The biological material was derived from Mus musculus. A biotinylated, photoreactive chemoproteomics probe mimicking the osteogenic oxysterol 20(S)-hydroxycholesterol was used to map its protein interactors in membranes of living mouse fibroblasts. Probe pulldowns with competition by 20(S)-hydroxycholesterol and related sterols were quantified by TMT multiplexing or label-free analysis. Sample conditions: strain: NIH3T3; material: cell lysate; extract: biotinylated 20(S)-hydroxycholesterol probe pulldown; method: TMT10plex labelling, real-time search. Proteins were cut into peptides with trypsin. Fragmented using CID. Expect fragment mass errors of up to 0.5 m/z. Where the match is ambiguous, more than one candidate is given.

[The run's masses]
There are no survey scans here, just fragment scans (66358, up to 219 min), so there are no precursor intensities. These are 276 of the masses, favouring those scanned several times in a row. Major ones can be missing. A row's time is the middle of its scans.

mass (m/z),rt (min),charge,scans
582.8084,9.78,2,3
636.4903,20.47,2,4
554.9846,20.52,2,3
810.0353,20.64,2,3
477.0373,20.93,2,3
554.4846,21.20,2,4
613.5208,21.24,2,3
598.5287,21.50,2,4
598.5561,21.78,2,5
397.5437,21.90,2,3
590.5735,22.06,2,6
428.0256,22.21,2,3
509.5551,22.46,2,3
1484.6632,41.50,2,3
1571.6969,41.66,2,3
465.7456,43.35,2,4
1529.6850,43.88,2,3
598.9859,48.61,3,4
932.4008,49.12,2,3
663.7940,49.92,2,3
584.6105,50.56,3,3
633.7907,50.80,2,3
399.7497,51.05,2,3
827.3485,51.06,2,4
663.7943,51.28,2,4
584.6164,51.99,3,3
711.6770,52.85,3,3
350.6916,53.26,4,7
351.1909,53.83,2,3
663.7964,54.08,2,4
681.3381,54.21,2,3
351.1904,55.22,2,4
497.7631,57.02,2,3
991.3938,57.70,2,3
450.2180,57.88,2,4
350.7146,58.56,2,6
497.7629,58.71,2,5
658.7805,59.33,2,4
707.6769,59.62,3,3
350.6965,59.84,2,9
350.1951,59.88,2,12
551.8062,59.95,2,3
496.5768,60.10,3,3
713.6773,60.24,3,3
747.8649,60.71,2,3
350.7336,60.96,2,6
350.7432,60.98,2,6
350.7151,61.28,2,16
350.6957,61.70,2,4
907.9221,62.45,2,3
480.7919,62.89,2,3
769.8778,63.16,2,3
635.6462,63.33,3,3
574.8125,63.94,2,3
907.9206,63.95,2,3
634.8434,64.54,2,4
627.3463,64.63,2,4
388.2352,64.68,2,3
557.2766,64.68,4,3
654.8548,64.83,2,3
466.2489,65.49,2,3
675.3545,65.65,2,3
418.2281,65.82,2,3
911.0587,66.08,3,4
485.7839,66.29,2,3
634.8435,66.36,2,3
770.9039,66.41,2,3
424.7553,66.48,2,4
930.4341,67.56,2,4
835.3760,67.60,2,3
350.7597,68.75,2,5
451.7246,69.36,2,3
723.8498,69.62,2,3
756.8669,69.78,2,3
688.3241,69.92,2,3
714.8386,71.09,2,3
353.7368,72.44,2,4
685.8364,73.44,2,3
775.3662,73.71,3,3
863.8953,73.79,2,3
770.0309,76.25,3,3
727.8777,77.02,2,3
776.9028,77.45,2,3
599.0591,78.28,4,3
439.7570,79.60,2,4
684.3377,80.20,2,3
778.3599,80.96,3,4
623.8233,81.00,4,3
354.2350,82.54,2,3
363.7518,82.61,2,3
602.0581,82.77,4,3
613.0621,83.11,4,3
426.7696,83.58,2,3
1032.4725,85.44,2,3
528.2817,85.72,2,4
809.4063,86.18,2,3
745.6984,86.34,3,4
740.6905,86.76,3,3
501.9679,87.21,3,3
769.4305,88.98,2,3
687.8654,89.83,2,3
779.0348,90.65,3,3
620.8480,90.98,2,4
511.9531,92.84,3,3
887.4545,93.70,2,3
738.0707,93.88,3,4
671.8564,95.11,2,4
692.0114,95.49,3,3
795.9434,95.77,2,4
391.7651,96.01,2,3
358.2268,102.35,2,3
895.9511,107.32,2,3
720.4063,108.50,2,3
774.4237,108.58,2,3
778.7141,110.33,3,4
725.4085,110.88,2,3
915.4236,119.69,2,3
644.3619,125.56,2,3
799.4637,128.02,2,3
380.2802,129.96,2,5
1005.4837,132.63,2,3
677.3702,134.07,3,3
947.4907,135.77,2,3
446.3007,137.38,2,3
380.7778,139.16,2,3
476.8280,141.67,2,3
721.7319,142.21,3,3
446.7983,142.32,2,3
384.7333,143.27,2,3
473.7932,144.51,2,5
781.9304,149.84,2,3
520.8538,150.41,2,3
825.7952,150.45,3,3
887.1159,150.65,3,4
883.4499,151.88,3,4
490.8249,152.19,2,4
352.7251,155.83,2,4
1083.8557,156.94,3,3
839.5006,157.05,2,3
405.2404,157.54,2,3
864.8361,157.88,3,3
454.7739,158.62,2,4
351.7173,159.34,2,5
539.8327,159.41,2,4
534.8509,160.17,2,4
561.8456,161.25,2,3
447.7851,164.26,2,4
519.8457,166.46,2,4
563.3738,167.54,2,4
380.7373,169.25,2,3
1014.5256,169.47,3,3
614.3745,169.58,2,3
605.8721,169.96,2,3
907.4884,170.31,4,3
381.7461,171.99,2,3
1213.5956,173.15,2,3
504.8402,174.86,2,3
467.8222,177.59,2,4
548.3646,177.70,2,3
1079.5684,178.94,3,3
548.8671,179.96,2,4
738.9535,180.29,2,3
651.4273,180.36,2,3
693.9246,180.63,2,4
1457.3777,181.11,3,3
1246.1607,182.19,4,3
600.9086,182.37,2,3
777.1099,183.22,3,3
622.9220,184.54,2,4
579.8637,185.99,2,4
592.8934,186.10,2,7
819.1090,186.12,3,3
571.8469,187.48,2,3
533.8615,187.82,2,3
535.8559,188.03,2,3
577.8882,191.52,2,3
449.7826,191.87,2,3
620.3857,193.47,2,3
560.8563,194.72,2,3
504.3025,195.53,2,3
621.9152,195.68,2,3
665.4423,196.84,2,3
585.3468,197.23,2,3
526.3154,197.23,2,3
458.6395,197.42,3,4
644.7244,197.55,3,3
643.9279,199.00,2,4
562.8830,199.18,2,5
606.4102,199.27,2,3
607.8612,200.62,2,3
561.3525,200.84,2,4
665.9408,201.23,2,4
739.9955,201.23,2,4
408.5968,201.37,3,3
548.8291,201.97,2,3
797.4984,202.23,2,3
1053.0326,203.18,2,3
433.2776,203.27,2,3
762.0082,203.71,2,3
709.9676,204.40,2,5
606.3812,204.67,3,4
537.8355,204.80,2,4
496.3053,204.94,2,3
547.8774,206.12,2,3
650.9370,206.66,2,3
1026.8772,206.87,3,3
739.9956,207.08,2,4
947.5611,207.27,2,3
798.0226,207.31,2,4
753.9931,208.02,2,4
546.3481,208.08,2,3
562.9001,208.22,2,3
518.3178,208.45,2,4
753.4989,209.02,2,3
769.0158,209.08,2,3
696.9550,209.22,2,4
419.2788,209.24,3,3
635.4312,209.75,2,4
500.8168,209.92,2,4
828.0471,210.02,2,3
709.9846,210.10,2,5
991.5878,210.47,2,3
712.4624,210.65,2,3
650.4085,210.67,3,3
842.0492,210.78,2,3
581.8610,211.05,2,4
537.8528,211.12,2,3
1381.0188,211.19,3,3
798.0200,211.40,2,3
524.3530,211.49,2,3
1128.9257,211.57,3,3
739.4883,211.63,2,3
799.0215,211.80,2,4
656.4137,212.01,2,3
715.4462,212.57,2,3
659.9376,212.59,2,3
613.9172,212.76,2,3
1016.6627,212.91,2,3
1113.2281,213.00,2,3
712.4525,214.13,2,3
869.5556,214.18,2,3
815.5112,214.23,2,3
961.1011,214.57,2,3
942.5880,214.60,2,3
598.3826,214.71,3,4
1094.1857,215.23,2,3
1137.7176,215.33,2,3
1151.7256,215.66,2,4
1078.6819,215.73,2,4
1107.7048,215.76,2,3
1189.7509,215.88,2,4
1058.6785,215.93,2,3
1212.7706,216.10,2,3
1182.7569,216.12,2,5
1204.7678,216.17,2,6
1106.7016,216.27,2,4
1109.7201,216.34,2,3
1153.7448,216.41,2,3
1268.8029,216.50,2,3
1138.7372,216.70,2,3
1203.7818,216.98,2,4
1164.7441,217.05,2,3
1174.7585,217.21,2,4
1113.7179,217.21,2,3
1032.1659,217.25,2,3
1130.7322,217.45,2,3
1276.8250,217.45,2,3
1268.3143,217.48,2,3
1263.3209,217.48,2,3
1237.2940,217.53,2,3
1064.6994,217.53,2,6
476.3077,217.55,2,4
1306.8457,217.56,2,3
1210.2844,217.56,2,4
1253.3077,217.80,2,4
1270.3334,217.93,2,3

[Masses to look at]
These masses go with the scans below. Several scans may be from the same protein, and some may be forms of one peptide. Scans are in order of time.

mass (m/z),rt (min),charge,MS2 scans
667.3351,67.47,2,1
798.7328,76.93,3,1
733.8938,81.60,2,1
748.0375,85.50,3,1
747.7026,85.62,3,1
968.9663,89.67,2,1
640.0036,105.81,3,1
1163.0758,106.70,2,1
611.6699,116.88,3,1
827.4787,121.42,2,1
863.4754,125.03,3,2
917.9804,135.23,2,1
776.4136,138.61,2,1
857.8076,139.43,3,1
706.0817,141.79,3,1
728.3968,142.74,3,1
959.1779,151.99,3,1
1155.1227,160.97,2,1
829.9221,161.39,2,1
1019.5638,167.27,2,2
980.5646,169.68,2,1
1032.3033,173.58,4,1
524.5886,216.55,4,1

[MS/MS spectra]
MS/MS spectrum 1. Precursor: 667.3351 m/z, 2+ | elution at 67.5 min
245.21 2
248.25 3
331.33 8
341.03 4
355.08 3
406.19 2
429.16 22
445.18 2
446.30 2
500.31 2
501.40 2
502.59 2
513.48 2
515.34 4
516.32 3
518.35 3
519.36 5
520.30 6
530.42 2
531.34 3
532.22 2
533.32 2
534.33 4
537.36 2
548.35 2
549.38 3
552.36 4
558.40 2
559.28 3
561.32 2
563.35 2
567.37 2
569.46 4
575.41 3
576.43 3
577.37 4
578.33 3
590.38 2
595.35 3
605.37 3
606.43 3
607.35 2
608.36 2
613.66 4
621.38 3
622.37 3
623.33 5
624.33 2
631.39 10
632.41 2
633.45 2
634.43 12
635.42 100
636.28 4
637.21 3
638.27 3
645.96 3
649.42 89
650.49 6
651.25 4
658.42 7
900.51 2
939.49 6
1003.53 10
Likeliest peptide: (+229.16)-GM(+15.99)PVEEDVGR (prob. 90%)
From: Sodium-coupled neutral amino acid transporter 7 (Slc38a7, Q8BWH0)
What each peak is:
331.33: y3+
429.16: y4-NH3+
531.34: b3+
558.40: y5-NH3+
575.41: y5+
1003.53: b7+

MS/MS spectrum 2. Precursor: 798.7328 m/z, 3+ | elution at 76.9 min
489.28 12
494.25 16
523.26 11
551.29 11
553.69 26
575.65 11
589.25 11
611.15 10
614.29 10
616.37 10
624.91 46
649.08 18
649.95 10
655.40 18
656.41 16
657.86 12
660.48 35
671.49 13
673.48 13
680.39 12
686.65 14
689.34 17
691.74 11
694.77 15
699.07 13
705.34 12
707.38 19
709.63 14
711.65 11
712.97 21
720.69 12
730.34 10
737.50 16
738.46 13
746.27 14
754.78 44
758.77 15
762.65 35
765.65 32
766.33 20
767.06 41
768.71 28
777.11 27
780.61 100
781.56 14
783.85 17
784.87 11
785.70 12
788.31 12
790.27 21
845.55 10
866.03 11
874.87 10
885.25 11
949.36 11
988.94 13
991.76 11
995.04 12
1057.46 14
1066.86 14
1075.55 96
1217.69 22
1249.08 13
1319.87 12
Likeliest peptide: (+229.16)-AAAAAAPAGGPAAAAPSGENEAESR (prob. 90%)
From: Transcription intermediary factor 1-alpha (Trim24, Q64127)
What each peak is:
624.91: b14++
660.48: b15++
680.39: y14++
705.34: y6+
845.55: b19++
1075.55: y10+
1217.69: y12+
1319.87: b15+

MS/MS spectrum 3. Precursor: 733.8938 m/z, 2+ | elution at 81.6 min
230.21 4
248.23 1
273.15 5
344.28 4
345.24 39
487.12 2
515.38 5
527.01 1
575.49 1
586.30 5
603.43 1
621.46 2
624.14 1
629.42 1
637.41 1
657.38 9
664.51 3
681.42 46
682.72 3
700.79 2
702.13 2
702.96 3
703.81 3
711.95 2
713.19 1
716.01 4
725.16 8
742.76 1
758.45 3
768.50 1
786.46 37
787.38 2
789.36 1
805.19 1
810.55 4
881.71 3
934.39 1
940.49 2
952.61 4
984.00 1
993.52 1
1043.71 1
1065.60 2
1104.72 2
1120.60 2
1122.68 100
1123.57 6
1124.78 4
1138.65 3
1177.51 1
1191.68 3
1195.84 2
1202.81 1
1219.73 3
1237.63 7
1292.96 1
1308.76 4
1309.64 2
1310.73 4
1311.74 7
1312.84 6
Likeliest peptide: unassigned

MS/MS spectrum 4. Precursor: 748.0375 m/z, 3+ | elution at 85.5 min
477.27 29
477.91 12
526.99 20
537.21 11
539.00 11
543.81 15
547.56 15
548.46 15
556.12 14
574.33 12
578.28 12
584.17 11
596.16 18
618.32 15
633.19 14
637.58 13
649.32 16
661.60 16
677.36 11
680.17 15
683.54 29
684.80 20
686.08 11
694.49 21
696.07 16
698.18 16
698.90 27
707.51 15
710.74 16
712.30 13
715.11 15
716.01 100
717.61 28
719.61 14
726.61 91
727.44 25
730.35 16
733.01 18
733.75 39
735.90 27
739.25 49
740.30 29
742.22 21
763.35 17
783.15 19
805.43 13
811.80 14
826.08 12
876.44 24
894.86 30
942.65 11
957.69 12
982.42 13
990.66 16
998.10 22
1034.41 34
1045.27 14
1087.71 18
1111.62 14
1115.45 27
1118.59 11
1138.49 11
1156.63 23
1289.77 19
Likeliest peptide: (+229.16)-DRYSSDTTPLLNGSSQDR with an M+1 precursor (prob. 65%)
From: Golgi SNAP receptor complex member 1 (Gosr1, O88630), if the peptide is right
What each peak is:
477.27: b6++
543.81: y10++
578.28: b8++
649.32: y6+
683.54: b10++
763.35: y7+
876.44: y8+
1034.41: b17++
1138.49: b8-NH3+

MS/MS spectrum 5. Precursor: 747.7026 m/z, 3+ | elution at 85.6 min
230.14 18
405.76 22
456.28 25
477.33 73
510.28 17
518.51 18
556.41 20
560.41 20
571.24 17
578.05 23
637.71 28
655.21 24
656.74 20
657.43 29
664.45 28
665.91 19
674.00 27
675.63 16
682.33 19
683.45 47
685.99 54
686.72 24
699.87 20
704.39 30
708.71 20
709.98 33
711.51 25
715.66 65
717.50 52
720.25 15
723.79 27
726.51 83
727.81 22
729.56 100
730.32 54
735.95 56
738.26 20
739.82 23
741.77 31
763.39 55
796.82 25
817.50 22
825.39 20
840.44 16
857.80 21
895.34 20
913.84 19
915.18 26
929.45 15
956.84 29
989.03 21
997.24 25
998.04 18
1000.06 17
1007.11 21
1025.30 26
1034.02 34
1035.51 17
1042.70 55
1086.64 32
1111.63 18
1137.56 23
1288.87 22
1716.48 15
Likeliest peptide: (+229.16)-DRYSSDTTPLLNGSSQDR (prob. 99%)
From: Golgi SNAP receptor complex member 1 (Gosr1, O88630)
What each peak is:
477.33: b6++
664.45: b3+
683.45: b10++
739.82: b11++
741.77: precursor-H2O+++
763.39: y7+
796.82: b12++
825.39: b13++
1025.30: b17-H2O++
1034.02: b17++
1086.64: y10+
1137.56: b8-H2O+
1288.87: y12+

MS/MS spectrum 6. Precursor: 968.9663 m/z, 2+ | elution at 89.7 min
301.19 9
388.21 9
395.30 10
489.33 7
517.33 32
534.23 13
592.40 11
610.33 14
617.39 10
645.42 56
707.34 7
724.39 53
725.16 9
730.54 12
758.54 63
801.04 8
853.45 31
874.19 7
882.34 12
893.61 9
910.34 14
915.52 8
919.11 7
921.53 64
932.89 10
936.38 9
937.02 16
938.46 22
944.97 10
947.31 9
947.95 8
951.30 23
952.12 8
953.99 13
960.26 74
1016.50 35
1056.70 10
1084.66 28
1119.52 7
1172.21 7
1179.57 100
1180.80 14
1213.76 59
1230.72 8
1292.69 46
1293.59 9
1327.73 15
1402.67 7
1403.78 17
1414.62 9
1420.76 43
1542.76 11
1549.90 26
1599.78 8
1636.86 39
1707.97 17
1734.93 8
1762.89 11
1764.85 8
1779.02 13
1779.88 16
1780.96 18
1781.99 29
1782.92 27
Likeliest peptide: (+229.16)-ASEQIYYENSQGYR (prob. 99%)
From: Anthrax toxin receptor 1 (Antxr1, Q9CZ52)
What each peak is:
301.19: b1+
388.21: b2+
395.30: y3+
489.33: a3+
517.33: b3+
592.40: y5-H2O+
610.33: y5+
617.39: a4+
645.42: b4+
707.34: y6-NH3+
724.39: y6+
730.54: a5+
758.54: b5+
853.45: y7+
893.61: a6+
921.53: b6+
960.26: precursor-H2O++
1016.50: y8+
1084.66: b7+
1179.57: y9+
1213.76: b8+
1292.69: y10+
1293.59: y10+ isotope
1327.73: b9+
1402.67: y11-H2O+
1403.78: y11-NH3+
1414.62: b10+
1420.76: y11+
1542.76: b11+
1549.90: y12+
1599.78: b12+
1636.86: y13+
1734.93: a13+
1762.89: b13+

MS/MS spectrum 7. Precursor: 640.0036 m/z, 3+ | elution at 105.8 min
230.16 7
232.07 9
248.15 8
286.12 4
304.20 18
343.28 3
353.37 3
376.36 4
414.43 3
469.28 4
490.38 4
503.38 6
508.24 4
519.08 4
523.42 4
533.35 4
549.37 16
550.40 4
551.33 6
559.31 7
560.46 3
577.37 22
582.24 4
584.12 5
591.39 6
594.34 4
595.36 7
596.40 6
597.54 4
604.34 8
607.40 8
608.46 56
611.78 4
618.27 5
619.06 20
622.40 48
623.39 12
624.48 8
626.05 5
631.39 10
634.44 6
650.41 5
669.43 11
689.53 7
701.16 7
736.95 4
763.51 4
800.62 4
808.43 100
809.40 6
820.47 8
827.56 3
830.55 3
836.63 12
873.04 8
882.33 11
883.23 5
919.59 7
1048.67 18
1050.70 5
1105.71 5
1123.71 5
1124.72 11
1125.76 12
Likeliest peptide: unidentified

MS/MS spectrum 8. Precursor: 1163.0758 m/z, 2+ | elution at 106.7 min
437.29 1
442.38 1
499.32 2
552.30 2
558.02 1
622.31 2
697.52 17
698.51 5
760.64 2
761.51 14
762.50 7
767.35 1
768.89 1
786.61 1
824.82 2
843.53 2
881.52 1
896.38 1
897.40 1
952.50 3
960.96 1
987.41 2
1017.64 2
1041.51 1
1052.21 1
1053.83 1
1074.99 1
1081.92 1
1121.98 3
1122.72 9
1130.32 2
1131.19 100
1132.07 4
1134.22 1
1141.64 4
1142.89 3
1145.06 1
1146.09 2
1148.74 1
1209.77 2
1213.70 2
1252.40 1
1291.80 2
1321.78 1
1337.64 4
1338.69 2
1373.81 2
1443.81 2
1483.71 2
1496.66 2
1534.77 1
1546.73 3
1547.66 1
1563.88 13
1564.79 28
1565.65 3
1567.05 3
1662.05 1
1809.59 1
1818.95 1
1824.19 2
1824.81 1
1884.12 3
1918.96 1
Likeliest peptide: (+229.16)-LVGM(+15.99)DPEQASVANQSDYVR with an M+1 precursor (prob. 90%)
From: Palmitoyltransferase ZDHHC20 (Zdhhc20, Q5Y5T1)
What each peak is:
437.29: y3+
552.30: y4+
622.31: y5-NH3+
761.51: b5+
762.50: b5+ isotope
881.52: y7+
952.50: y8+
1337.64: y12+
1338.69: y12+ isotope
1443.81: b12+
1546.73: y14-NH3+
1547.66: y14-NH3+ isotope
1563.88: y14+

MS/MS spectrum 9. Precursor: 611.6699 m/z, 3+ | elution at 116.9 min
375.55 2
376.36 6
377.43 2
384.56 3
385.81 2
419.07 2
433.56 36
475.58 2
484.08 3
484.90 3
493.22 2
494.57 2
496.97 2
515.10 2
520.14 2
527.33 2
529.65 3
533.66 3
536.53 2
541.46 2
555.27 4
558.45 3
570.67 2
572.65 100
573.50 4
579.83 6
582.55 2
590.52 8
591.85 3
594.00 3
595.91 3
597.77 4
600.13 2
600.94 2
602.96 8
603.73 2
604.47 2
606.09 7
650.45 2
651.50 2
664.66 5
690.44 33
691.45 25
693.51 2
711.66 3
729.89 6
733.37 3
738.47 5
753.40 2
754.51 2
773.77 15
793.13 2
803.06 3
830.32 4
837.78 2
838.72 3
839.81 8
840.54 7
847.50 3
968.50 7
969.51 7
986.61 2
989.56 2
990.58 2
Likeliest peptide: (+229.16)-K(+229.16)YDYDPSFAIR (prob. 90%)
From: 5'-nucleotidase domain containing 2 (Nt5dc2, A0A2I3BR81)
What each peak is:
433.56: b3++
572.65: b5++
690.44: y6+
773.77: b9++
847.50: b3-H2O+
968.50: y8+

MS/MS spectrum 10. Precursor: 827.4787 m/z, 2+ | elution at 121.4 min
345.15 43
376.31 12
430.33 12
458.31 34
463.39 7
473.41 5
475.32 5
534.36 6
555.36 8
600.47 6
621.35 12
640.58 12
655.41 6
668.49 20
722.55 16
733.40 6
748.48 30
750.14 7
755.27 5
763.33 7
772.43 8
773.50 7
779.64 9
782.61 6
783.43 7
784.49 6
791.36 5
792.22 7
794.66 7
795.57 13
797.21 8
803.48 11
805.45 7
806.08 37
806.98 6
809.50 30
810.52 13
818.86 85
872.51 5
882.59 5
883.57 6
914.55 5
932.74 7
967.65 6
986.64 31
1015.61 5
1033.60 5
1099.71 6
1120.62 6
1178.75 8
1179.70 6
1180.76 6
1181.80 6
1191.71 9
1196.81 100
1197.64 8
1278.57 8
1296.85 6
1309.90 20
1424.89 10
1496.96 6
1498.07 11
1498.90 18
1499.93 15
Likeliest peptide: (+229.16)-DLPIYTTSASK(+229.16) (prob. 99%)
From: Palmitoyltransferase ZDHHC20 (Zdhhc20, Q5Y5T1)
What each peak is:
345.15: b1+
376.31: y1+
430.33: a2+
458.31: b2+
463.39: y2+
534.36: y3+
555.36: b3+
621.35: y4+
640.58: a4+
655.41: y10++
668.49: b4+
722.55: y5+
803.48: a5+
805.45: y6-H2O+
818.86: precursor-H2O++
914.55: b6-H2O+
932.74: b6+
986.64: y7+
1015.61: b7-H2O+
1033.60: b7+
1099.71: y8+
1120.62: b8+
1178.75: y9-H2O+
1191.71: b9+
1196.81: y9+
1197.64: y9+ isotope
1278.57: b10+
1309.90: y10+

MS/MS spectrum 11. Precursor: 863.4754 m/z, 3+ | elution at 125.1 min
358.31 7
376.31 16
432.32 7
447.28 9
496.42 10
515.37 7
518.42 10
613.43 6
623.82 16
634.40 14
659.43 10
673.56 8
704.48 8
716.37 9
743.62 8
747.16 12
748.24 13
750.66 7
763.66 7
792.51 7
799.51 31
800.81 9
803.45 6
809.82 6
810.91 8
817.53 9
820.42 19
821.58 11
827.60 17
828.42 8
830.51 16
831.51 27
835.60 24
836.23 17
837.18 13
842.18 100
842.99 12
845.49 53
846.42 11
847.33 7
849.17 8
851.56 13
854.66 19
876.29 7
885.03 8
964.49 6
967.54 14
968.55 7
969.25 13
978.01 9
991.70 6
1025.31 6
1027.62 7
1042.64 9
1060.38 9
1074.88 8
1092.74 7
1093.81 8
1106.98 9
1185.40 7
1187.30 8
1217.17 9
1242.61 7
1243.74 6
Likeliest peptide: (+229.16)-QK(+229.16)FETPGVM(+15.99)QFSVEEK(+229.16) with an M+1 precursor (prob. 99%)
From: 2-oxoglutarate dehydrogenase-like, mitochondrial (Ogdhl, B2RXT3)
What each peak is:
376.31: y1+
496.42: b4++
623.82: b7++
634.40: y3+
673.56: b8++
716.37: y4-NH3+
747.16: b9++
748.24: y11++
803.45: y5-NH3+
810.91: b10++
820.42: y5+
821.58: y5+ isotope
845.49: b3-NH3+
846.42: b3-NH3+ isotope
854.66: y13-H2O++
967.54: y6+
968.55: y6+ isotope
978.01: b13++
991.70: b4+
1092.74: b5+
1242.61: y8+
1243.74: y8+ isotope

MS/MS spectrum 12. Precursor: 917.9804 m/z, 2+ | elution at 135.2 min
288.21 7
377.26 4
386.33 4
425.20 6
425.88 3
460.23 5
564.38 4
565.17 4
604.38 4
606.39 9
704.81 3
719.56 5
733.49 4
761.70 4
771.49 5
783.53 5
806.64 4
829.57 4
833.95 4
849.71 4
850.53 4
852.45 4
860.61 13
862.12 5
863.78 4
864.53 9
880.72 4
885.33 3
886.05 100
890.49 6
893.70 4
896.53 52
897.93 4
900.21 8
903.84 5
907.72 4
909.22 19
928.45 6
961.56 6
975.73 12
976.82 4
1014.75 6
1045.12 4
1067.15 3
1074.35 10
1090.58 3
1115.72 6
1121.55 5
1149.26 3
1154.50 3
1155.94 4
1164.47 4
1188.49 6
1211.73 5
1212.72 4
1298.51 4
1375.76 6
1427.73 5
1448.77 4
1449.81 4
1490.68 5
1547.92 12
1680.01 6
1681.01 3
Likeliest peptide: (+229.16)-DLSSIDTLSVDGDIR (prob. 98%)
From: Galectin-8 (Lgals8, Q9JL15)
What each peak is:
288.21: y2+
386.33: y3-NH3+
460.23: y4+
604.38: a4+
860.61: b6+
909.22: precursor-H2O++
961.56: b7+
975.73: y9+
976.82: y9+ isotope
1074.35: b8+
1090.58: y10+
1375.76: b11+
1490.68: y14+
1547.92: b13+

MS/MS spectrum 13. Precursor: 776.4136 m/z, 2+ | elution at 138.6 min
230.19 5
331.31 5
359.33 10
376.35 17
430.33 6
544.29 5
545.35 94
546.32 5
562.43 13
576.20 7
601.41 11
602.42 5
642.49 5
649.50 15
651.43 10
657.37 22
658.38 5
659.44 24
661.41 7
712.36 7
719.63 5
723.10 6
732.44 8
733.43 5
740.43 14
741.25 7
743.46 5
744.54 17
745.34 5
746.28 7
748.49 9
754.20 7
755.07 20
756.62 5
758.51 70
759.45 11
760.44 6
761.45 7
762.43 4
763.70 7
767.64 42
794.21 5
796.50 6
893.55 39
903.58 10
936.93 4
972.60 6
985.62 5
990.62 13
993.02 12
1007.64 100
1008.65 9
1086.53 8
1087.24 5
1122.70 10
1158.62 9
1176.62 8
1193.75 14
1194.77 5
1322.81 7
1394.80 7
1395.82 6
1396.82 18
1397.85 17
Likeliest peptide: (+229.16)-EADNPFSWK(+229.16) (prob. 99%)
From: Solute carrier family 12 member 7 (Slc12a7, Q9WVL3)
What each peak is:
331.31: a1+
359.33: b1+
376.35: y1+
430.33: b2+
545.35: b3+
546.32: b3+ isotope
562.43: y2+
642.49: b4-NH3+
649.50: y3+
659.44: b4+
756.62: b5+
767.64: precursor-H2O++
796.50: y4+
893.55: y5+
903.58: b6+
972.60: b7-H2O+
990.62: b7+
1007.64: y6+
1008.65: y6+ isotope
1122.70: y7+
1158.62: b8-H2O+
1176.62: b8+
1193.75: y8+
1194.77: y8+ isotope

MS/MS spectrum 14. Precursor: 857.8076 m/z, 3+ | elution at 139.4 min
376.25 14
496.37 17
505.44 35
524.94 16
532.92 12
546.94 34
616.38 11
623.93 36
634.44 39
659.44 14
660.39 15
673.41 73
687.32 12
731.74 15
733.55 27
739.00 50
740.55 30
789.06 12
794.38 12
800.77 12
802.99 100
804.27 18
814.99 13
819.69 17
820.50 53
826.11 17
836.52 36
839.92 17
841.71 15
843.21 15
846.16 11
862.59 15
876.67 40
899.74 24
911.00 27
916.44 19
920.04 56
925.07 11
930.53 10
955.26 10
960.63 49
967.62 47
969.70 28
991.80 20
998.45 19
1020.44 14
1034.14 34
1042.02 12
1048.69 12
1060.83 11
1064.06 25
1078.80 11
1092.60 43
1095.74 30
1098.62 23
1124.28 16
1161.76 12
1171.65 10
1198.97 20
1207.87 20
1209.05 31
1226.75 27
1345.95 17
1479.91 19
Likeliest peptide: (+229.16)-QK(+229.16)FETPGVMQFSVEEK(+229.16) (prob. 99%)
From: 2-oxoglutarate dehydrogenase-like, mitochondrial (Ogdhl, B2RXT3)
What each peak is:
376.25: y1+
496.37: b4++
505.44: y2+
546.94: b5++
623.93: b7++
634.44: y3+
673.41: b8++
733.55: y4+
739.00: b9++ or y15+++
740.55: y11++
802.99: b10++
820.50: y5+
862.59: b3+
876.67: b11++
920.04: b12++
960.63: b13-H2O++
967.62: y6+
969.70: b13++
991.80: b4+
1034.14: b14++
1092.60: b5+
1095.74: y7+
1098.62: b15++
1161.76: a6+
1226.75: y8+
1345.95: b8+
1479.91: y11+

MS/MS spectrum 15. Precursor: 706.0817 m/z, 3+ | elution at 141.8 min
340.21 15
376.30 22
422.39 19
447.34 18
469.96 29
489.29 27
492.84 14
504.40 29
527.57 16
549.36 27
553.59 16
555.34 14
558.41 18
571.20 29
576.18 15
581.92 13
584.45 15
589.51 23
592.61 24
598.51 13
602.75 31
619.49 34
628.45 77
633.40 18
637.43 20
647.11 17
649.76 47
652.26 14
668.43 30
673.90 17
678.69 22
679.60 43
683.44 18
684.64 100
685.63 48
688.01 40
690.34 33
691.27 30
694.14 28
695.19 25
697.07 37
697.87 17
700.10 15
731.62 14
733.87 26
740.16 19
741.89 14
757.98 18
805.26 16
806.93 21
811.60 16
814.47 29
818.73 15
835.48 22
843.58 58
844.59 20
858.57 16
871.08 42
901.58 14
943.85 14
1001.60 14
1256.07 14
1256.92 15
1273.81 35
Likeliest peptide: (+229.16)-SLSSPTVTLSAPLEGAK(+229.16) (prob. 90%)
From: E3 ubiquitin-protein ligase NEDD4-like (Nedd4l, Q8CFI0)
What each peak is:
376.30: y1+
422.39: y6++
447.34: y2+
489.29: a3+
504.40: y3+
628.45: b11-H2O++
633.40: y4+
637.43: b11++
683.44: b5-H2O+
806.93: b14++
843.58: y6+
844.59: y6+ isotope
871.08: b16++
901.58: b7+
1001.60: y8+
1273.81: b11+

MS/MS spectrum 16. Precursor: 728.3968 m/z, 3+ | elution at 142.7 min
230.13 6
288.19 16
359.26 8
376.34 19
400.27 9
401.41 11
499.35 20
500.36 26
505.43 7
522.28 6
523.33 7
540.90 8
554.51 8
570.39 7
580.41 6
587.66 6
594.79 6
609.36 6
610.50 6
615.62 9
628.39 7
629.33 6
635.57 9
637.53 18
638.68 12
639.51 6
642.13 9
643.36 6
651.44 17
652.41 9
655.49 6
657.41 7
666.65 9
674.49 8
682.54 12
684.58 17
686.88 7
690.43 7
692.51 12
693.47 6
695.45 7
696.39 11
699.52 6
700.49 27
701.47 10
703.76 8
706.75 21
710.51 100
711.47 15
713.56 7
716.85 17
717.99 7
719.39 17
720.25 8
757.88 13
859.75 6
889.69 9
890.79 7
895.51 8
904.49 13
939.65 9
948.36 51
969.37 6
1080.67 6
Likeliest peptide: (+229.16)-IFTVAQVDDNSIQM(+15.99)K(+229.16) (prob. 99%)
From: Solute carrier family 12 member 7 (Slc12a7, Q9WVL3)
What each peak is:
359.26: y1-NH3+
376.34: y1+
523.33: y2+
540.90: y7++
651.44: y3+
652.41: y3+ isotope
690.43: b4+
710.51: b11++
757.88: b12-H2O++
889.69: b6+
895.51: b14-H2O++
904.49: b14++
948.36: y6-NH3+
1080.67: y7+

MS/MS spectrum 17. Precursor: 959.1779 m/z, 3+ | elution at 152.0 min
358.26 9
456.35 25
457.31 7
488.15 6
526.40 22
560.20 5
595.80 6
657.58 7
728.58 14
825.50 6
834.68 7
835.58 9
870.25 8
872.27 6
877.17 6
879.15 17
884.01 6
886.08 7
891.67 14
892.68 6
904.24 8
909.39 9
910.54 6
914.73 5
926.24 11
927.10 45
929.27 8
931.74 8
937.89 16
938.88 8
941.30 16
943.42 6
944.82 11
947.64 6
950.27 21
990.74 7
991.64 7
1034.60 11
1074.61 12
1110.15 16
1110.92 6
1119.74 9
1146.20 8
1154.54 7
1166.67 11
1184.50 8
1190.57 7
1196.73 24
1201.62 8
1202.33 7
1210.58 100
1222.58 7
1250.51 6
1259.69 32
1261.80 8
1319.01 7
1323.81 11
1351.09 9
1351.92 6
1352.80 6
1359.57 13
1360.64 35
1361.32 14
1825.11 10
Likeliest peptide: (+229.16)-QVSLAYVEAAGYLTEPVNREPPSR (prob. 99%)
From: Glycerol-3-phosphate dehydrogenase, mitochondrial (Gpd2, Q64521)
What each peak is:
358.26: b1+
456.35: y4+
526.40: b3-H2O+ or y9++
657.58: b4+
728.58: b5+
870.25: y16-H2O++
879.15: y16++
891.67: b6+
892.68: b6+ isotope
904.24: b15-H2O++
990.74: b7+
1034.60: y9-NH3+
1074.61: y19++
1110.15: y20++
1119.74: b8+
1146.20: b19++
1166.67: y21++
1210.58: y22++ or b20++
1261.80: b10+
1351.09: b23++
1825.11: b15+

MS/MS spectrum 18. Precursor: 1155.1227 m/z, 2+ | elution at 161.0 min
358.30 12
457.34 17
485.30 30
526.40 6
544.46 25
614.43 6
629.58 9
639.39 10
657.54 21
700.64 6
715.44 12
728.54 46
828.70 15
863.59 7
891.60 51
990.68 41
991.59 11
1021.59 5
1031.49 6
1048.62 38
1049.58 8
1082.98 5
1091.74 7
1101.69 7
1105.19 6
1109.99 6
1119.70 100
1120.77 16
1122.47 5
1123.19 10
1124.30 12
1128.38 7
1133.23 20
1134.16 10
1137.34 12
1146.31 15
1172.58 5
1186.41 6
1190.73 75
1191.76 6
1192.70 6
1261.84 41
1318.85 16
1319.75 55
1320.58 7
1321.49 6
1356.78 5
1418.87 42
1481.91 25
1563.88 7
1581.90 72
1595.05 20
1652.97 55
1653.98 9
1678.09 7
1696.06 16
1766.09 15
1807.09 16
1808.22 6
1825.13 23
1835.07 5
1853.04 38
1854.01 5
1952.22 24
Compared with scan 17, this peptide measures about 566.28 Da lighter. Recurring here: that scan's b1+, b4+, b5+, b6+, b7+, b10+ and b15+.
Likeliest peptide: (+229.16)-QVSLAYVEAAGYLTEPVNR (prob. 99%)
From: Glycerol-3-phosphate dehydrogenase, mitochondrial (Gpd2, Q64521)
What each peak is:
358.30: b1+
457.34: b2+
485.30: y4+
526.40: b3-H2O+
544.46: b3+
614.43: y5+
629.58: a4+
639.39: b4-H2O+
657.54: b4+
700.64: a5+
715.44: y6+
728.54: b5+
828.70: y7+
863.59: a6+
891.60: b6+
990.68: b7+
991.59: y8+
1031.49: y9-NH3+
1048.62: y9+
1049.58: y9+ isotope
1091.74: a8+
1119.70: y10+ or b8+
1146.31: precursor-H2O++
1190.73: y11+
1191.76: y11+ isotope
1261.84: b10+
1318.85: b11+
1319.75: y12+
1320.58: y12+ isotope
1418.87: y13+
1481.91: b12+
1563.88: y14-H2O+
1581.90: y14+
1595.05: b13+
1652.97: y15+
1653.98: y15+ isotope
1678.09: b14-H2O+
1696.06: b14+
1766.09: y16+
1807.09: b15-H2O+
1808.22: b15-H2O+ isotope
1825.13: b15+
1835.07: y17-H2O+
1853.04: y17+
1854.01: y17+ isotope
1952.22: y18+

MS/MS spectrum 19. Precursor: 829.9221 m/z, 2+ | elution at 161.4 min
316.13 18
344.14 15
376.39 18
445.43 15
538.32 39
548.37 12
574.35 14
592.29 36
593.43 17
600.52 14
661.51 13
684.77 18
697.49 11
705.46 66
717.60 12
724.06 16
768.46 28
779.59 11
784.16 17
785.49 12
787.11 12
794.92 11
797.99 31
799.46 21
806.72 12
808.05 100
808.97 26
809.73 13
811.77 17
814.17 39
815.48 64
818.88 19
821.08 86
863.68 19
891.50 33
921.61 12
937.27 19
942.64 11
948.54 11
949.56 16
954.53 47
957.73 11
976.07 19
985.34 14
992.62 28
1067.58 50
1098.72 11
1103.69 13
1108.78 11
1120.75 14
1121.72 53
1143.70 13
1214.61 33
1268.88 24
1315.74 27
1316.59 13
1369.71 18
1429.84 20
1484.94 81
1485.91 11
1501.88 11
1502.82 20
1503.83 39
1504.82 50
Likeliest peptide: (+229.16)-NTFLWTEFTDR (prob. 99%)
From: Type 1 phosphatidylinositol 4,5-bisphosphate 4-phosphatase (Pip4p1, Q3TWL2)
What each peak is:
344.14: b1+
445.43: b2+
538.32: y4+
574.35: b3-H2O+
592.29: b3+
593.43: b3+ isotope
705.46: b4+
768.46: y6+
821.08: precursor-H2O++
891.50: b5+
954.53: y7+
992.62: b6+
1067.58: y8+
1103.69: b7-H2O+
1121.72: b7+
1214.61: y9+
1315.74: y10+
1316.59: y10+ isotope
1369.71: b9+
1484.94: b10+
1485.91: b10+ isotope

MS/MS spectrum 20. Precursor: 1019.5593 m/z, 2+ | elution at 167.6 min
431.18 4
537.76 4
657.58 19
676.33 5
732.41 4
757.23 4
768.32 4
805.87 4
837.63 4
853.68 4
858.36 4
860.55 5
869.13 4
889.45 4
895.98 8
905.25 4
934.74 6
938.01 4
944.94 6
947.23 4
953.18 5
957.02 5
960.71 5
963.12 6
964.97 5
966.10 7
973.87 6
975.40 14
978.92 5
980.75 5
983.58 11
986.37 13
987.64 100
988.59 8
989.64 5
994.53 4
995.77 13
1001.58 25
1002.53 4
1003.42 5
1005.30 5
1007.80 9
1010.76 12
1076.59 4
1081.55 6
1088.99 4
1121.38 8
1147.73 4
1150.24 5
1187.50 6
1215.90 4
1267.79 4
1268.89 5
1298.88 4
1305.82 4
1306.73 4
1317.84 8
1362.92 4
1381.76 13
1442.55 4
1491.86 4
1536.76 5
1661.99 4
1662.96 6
Likeliest peptide: (+229.16)-FGLEGC(+57.02)EVM(+15.99)IPALK(+229.16) (prob. 90%)
From: 2-oxoglutarate dehydrogenase-like, mitochondrial (Ogdhl, B2RXT3)
What each peak is:
657.58: y4+
676.33: b4+
994.53: a7+
1010.76: precursor-H2O++
1305.82: y9+
1362.92: y10+
1381.76: b10+
1491.86: y11+
1661.99: y13+
1662.96: b13+

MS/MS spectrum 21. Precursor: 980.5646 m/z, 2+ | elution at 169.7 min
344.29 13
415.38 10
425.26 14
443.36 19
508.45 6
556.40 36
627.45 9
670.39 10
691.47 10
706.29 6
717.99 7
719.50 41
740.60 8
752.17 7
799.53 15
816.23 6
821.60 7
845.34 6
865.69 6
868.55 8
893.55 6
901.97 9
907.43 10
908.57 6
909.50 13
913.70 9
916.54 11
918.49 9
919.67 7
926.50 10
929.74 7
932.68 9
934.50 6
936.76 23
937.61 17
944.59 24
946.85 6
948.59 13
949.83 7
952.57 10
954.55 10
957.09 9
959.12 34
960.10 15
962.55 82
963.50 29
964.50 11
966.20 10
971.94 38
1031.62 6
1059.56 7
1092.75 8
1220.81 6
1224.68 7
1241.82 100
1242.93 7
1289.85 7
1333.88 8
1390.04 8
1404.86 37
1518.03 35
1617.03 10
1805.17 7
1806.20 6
Likeliest peptide: (+229.16)-NVLYPLYQLGGPQLR (prob. 99%)
From: Large ribosomal subunit protein uL23m (Mrpl23, O35972)
What each peak is:
344.29: b1+
415.38: a2+
425.26: b2-H2O+
443.36: b2+
556.40: b3+
627.45: y6+
691.47: a4+
719.50: b4+
740.60: y7+
799.53: b5-NH3+
868.55: y8+
929.74: b6+
971.94: precursor-H2O++
1031.62: y9+
1092.75: b7+
1220.81: b8+
1224.68: y11-NH3+
1241.82: y11+
1242.93: y11+ isotope
1333.88: b9+
1404.86: y12+
1518.03: y13+
1617.03: y14+

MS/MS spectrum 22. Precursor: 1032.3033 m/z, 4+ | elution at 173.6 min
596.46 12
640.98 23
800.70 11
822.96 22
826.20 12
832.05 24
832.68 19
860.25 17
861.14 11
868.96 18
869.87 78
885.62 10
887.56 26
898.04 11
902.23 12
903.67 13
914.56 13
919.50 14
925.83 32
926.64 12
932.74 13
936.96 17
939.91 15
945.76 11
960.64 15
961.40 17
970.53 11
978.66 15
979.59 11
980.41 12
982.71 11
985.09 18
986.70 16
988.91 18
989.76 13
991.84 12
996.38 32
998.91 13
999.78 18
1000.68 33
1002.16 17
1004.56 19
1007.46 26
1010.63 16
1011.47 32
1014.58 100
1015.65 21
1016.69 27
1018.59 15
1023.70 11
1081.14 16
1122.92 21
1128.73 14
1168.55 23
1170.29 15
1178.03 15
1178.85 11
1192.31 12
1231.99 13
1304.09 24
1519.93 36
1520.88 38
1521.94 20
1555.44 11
Likeliest peptide: (+229.16)-GLK(+229.16)PVPDDEVIDLYGGTQHIPLYQMSGFYGK(+229.16) with an M+1 precursor (prob. 70%); else (+229.16)-GLK(+229.16)PVPDDEVIDLYGGTQ(+0.98)HIPLYQMSGFYGK(+229.16) (prob. 10%)
From: 5'-nucleotidase domain containing 2 (Nt5dc2, A0A2I3BR81), if the peptide is right
What each peak is, taking the likeliest candidate:
596.46: y3+
640.98: b8++
868.96: b12++
869.87: b20+++
885.62: y13++
887.56: y6+
925.83: b13++
1018.59: y7+
1304.09: b20++
1519.93: y11+
1520.88: y11+ isotope

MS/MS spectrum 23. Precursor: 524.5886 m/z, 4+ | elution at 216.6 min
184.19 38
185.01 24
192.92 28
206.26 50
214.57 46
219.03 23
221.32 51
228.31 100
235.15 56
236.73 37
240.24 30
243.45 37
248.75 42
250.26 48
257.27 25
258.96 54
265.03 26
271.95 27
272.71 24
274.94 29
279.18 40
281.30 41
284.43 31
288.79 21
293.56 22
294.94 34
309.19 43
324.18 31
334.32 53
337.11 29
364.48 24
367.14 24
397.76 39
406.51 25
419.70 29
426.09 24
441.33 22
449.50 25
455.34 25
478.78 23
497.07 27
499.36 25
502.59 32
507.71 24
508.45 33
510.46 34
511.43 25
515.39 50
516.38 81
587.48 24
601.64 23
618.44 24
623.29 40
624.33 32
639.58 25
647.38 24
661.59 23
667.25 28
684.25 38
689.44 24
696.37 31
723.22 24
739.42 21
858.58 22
Likeliest peptide: none found

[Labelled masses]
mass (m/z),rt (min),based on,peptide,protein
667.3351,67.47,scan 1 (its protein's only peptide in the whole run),(+229.16)-GM(+15.99)PVEEDVGR,Slc38a7 (rests on one peptide)
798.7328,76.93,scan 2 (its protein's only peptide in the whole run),(+229.16)-AAAAAAPAGGPAAAAPSGENEAESR,Trim24 (rests on one peptide)
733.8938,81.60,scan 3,no label,-
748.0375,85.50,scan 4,(+229.16)-DRYSSDTTPLLNGSSQDR with an M+1 precursor (uncertain),"Gosr1, if the peptide is right"
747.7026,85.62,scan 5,(+229.16)-DRYSSDTTPLLNGSSQDR,Gosr1
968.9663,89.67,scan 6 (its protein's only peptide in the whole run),(+229.16)-ASEQIYYENSQGYR,Antxr1 (rests on one peptide)
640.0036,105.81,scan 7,no label,-
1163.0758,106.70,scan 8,(+229.16)-LVGM(+15.99)DPEQASVANQSDYVR with an M+1 precursor,Zdhhc20
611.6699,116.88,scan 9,(+229.16)-K(+229.16)YDYDPSFAIR,Nt5dc2
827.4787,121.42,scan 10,(+229.16)-DLPIYTTSASK(+229.16),Zdhhc20
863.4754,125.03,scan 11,(+229.16)-QK(+229.16)FETPGVM(+15.99)QFSVEEK(+229.16) with an M+1 precursor,Ogdhl
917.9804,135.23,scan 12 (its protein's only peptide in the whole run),(+229.16)-DLSSIDTLSVDGDIR,Lgals8 (rests on one peptide)
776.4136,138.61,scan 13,(+229.16)-EADNPFSWK(+229.16),Slc12a7
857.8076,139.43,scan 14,(+229.16)-QK(+229.16)FETPGVMQFSVEEK(+229.16),Ogdhl
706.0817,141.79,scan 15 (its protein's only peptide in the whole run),(+229.16)-SLSSPTVTLSAPLEGAK(+229.16),Nedd4l (rests on one peptide)
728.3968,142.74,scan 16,(+229.16)-IFTVAQVDDNSIQM(+15.99)K(+229.16),Slc12a7
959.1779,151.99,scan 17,(+229.16)-QVSLAYVEAAGYLTEPVNREPPSR,Gpd2
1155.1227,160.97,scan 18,(+229.16)-QVSLAYVEAAGYLTEPVNR,Gpd2
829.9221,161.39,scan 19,(+229.16)-NTFLWTEFTDR,Pip4p1
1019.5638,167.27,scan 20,(+229.16)-FGLEGC(+57.02)EVM(+15.99)IPALK(+229.16),Ogdhl
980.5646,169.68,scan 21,(+229.16)-NVLYPLYQLGGPQLR,Mrpl23
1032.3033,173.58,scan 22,(+229.16)-GLK(+229.16)PVPDDEVIDLYGGTQHIPLYQMSGFYGK(+229.16) with an M+1 precursor (uncertain),"Nt5dc2, if the peptide is right"
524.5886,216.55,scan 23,no label,-

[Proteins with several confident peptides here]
- Scans 8 and 10: 2 peptides of Palmitoyltransferase ZDHHC20 (Zdhhc20, Q5Y5T1). These scans cover residues 113-123 and 311-329 of its 380 residues.
- Scans 11, 14 and 20: 2 peptides of 2-oxoglutarate dehydrogenase-like, mitochondrial (Ogdhl, B2RXT3). These scans cover residues 223-238 and 265-278 of its 1010 residues.
- Scans 13 and 16: 2 peptides of Solute carrier family 12 member 7 (Slc12a7, Q9WVL3). These scans cover residues 801-809 and 878-892 of its 1083 residues.
- Scans 17 and 18: 2 peptides of Glycerol-3-phosphate dehydrogenase, mitochondrial (Gpd2, Q64521). These scans cover residues 34-57 of its 727 residues.